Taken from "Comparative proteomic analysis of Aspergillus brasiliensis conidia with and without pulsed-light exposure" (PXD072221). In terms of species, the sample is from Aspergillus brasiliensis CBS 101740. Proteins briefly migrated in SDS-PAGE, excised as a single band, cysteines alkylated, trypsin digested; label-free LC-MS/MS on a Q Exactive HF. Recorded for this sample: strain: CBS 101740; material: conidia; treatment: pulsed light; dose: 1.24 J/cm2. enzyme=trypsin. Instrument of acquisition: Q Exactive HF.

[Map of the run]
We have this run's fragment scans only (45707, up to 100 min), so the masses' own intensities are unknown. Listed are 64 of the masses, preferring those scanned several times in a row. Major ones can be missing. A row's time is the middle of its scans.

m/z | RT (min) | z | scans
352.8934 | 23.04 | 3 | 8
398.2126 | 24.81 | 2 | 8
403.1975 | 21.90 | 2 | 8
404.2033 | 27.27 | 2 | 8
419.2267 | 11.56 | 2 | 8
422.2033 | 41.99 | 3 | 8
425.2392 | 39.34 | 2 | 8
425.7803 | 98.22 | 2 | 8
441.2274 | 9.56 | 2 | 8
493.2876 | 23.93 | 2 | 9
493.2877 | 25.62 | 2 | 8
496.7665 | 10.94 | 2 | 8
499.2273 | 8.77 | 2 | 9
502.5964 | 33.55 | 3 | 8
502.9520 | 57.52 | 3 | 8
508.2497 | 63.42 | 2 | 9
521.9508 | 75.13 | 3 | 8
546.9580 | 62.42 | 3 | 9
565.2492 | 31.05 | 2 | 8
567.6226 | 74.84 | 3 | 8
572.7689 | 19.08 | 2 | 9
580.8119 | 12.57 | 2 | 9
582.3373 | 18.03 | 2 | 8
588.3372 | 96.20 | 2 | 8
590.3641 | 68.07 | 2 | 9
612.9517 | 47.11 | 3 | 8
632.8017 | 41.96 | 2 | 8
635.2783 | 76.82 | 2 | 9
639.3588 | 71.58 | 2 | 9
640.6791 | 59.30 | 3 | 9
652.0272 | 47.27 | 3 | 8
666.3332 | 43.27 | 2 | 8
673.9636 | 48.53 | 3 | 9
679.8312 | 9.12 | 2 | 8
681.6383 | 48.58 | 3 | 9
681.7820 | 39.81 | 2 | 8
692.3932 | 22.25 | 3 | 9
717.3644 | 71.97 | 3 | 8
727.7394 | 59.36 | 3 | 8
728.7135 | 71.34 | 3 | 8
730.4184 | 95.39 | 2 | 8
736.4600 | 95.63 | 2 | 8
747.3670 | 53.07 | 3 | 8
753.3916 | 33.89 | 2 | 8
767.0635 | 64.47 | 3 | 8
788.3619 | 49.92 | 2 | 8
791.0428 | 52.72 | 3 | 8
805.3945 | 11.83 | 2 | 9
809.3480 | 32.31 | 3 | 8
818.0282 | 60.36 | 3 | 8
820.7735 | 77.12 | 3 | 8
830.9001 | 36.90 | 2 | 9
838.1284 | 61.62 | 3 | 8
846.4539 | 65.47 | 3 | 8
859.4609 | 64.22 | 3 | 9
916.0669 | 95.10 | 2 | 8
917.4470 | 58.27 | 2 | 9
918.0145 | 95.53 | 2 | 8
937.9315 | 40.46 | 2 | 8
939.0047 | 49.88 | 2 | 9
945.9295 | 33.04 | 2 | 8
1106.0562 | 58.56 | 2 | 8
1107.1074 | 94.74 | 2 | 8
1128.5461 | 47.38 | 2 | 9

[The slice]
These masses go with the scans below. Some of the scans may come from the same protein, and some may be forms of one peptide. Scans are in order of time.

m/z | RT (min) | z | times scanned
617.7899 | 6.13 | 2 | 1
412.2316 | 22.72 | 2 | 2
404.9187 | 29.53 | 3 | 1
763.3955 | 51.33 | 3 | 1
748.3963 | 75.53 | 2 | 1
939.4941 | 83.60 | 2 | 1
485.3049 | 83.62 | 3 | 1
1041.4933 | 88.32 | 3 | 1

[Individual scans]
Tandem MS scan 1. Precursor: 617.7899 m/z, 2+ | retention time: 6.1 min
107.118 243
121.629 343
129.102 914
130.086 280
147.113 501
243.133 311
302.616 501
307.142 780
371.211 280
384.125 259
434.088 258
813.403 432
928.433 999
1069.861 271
Best match: IERPTTDDC(+57.02)K [very likely, 90%]
Peak annotations: y_1-H2O 129.10; y_1-NH3 130.09; y_1 147.11; b_2 243.13; y_2 307.14; b_7 813.40; b_8 928.43

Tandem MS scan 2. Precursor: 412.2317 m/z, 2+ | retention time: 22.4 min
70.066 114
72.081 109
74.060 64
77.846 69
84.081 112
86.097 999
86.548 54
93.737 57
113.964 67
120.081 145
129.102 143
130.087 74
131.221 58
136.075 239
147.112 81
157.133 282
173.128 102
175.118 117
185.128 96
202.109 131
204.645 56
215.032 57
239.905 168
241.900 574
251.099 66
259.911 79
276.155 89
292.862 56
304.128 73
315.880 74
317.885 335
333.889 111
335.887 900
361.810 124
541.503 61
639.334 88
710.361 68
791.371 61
Best match: LASYLEK [toss-up, 45%] or LAESIYK [long shot, 10%] or something unlisted [toss-up, 45%]
Peak annotations (first sequence): Imm-K-NH3 84.08; Imm-L/I 86.10; y_1-H2O 129.10; y_1-NH3 130.09; Imm-Y 136.08; y_1 147.11; a_2 157.13; b_2 185.13; y_2 276.16; y_5 639.33

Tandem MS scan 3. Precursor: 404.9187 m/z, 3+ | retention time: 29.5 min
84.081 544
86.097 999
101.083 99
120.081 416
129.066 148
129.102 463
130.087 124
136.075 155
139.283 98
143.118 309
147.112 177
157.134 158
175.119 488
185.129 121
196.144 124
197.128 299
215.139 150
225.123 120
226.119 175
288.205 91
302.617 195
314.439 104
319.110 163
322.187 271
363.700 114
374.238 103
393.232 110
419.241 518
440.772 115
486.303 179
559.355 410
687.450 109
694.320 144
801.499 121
Best match: QLGINKGTLIR [near certain, 99%]
Peak annotations: Imm-K-NH3 84.08; Imm-L/I 86.10; y_1 175.12; b_2-NH3 225.12; y_2 288.21; y_9 2+ 486.30; y_5 559.36; y_6 687.45; y_7 801.50

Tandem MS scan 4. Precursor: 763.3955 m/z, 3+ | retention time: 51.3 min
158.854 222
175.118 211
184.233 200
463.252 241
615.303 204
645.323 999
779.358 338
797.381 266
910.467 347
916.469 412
Best match: EHTTLSQIPTYVTAVPNGTEK as its M+2 isotope [toss-up, 60%] or something unlisted [toss-up, 40%]
Peak annotations: y_6 645.32; b_7-H2O 779.36; b_7 797.38; b_8 910.47; y_9 916.47

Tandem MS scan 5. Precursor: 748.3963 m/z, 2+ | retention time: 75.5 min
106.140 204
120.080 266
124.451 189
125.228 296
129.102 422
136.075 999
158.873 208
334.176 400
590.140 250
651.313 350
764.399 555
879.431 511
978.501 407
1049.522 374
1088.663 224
Best match: GLYLAVDLGGTNFR [very likely, 90%]
Peak annotations: Imm-F 120.08; Imm-Y 136.08; b_3 334.18; y_6 651.31; y_7 764.40; y_8 879.43; y_9 978.50; y_10 1049.52

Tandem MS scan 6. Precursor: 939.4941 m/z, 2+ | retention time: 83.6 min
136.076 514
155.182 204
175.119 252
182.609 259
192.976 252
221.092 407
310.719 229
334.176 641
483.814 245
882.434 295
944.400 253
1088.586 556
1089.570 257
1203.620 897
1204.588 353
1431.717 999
Best match: YGLIDIDIQDELITTR [very likely, 90%]
Peak annotations: Imm-Y 136.08; y_1 175.12; b_2 221.09; b_3 334.18; y_9 1088.59; y_10 1203.62; y_12 1431.72

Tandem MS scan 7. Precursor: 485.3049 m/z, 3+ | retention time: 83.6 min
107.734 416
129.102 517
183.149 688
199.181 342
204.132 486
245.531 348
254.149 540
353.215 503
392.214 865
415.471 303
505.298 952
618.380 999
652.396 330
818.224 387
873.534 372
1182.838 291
Best match: LSAVPLAAILLSTGK [very likely, 90%]
Peak annotations: y_1-H2O 129.10; y_2 204.13; b_3-H2O 254.15; b_4-H2O 353.22; y_4 392.21; y_5 505.30; y_6 618.38; b_7 652.40; y_9 873.53

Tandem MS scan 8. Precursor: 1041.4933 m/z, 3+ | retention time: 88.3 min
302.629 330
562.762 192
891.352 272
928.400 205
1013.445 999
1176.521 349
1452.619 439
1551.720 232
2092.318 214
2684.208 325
Best match: LQEDDLVDIGVDGSLVEFYPNFEGYMR as its M+2 isotope [toss-up, 60%] or something unlisted [toss-up, 40%]
Peak annotations: y_8 1013.45; y_9 1176.52; y_11 1452.62; y_12 1551.72

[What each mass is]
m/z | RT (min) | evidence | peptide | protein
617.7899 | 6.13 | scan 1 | IERPTTDDC(+57.02)K | Phosphotransferase (A0A1L9UE40)
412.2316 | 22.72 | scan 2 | LASYLEK (only a guess) | -
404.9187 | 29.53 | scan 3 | QLGINKGTLIR | Phosphotransferase (A0A1L9UE40)
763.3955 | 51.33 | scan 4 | EHTTLSQIPTYVTAVPNGTEK as its M+2 isotope (uncertain) | Phosphotransferase (A0A1L9UE40), if the peptide is right
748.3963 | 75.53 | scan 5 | GLYLAVDLGGTNFR | Phosphotransferase (A0A1L9UE40)
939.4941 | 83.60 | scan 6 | YGLIDIDIQDELITTR | GH18 domain-containing protein (A0A1L9UCC0)
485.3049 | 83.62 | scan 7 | LSAVPLAAILLSTGK | Phosphotransferase (A0A1L9UE40)
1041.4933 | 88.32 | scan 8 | LQEDDLVDIGVDGSLVEFYPNFEGYMR as its M+2 isotope (uncertain) | Phosphotransferase (A0A1L9UE40), if the peptide is right

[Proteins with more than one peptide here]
- Scans 1, 3, 5 and 7: 4 peptides of Phosphotransferase (ASPBRDRAFT_129535, A0A1L9UE40). These scans cover residues 62-75, 160-170, 382-391 and 407-421 of its 495 residues. Scans 4 and 8 may belong here too.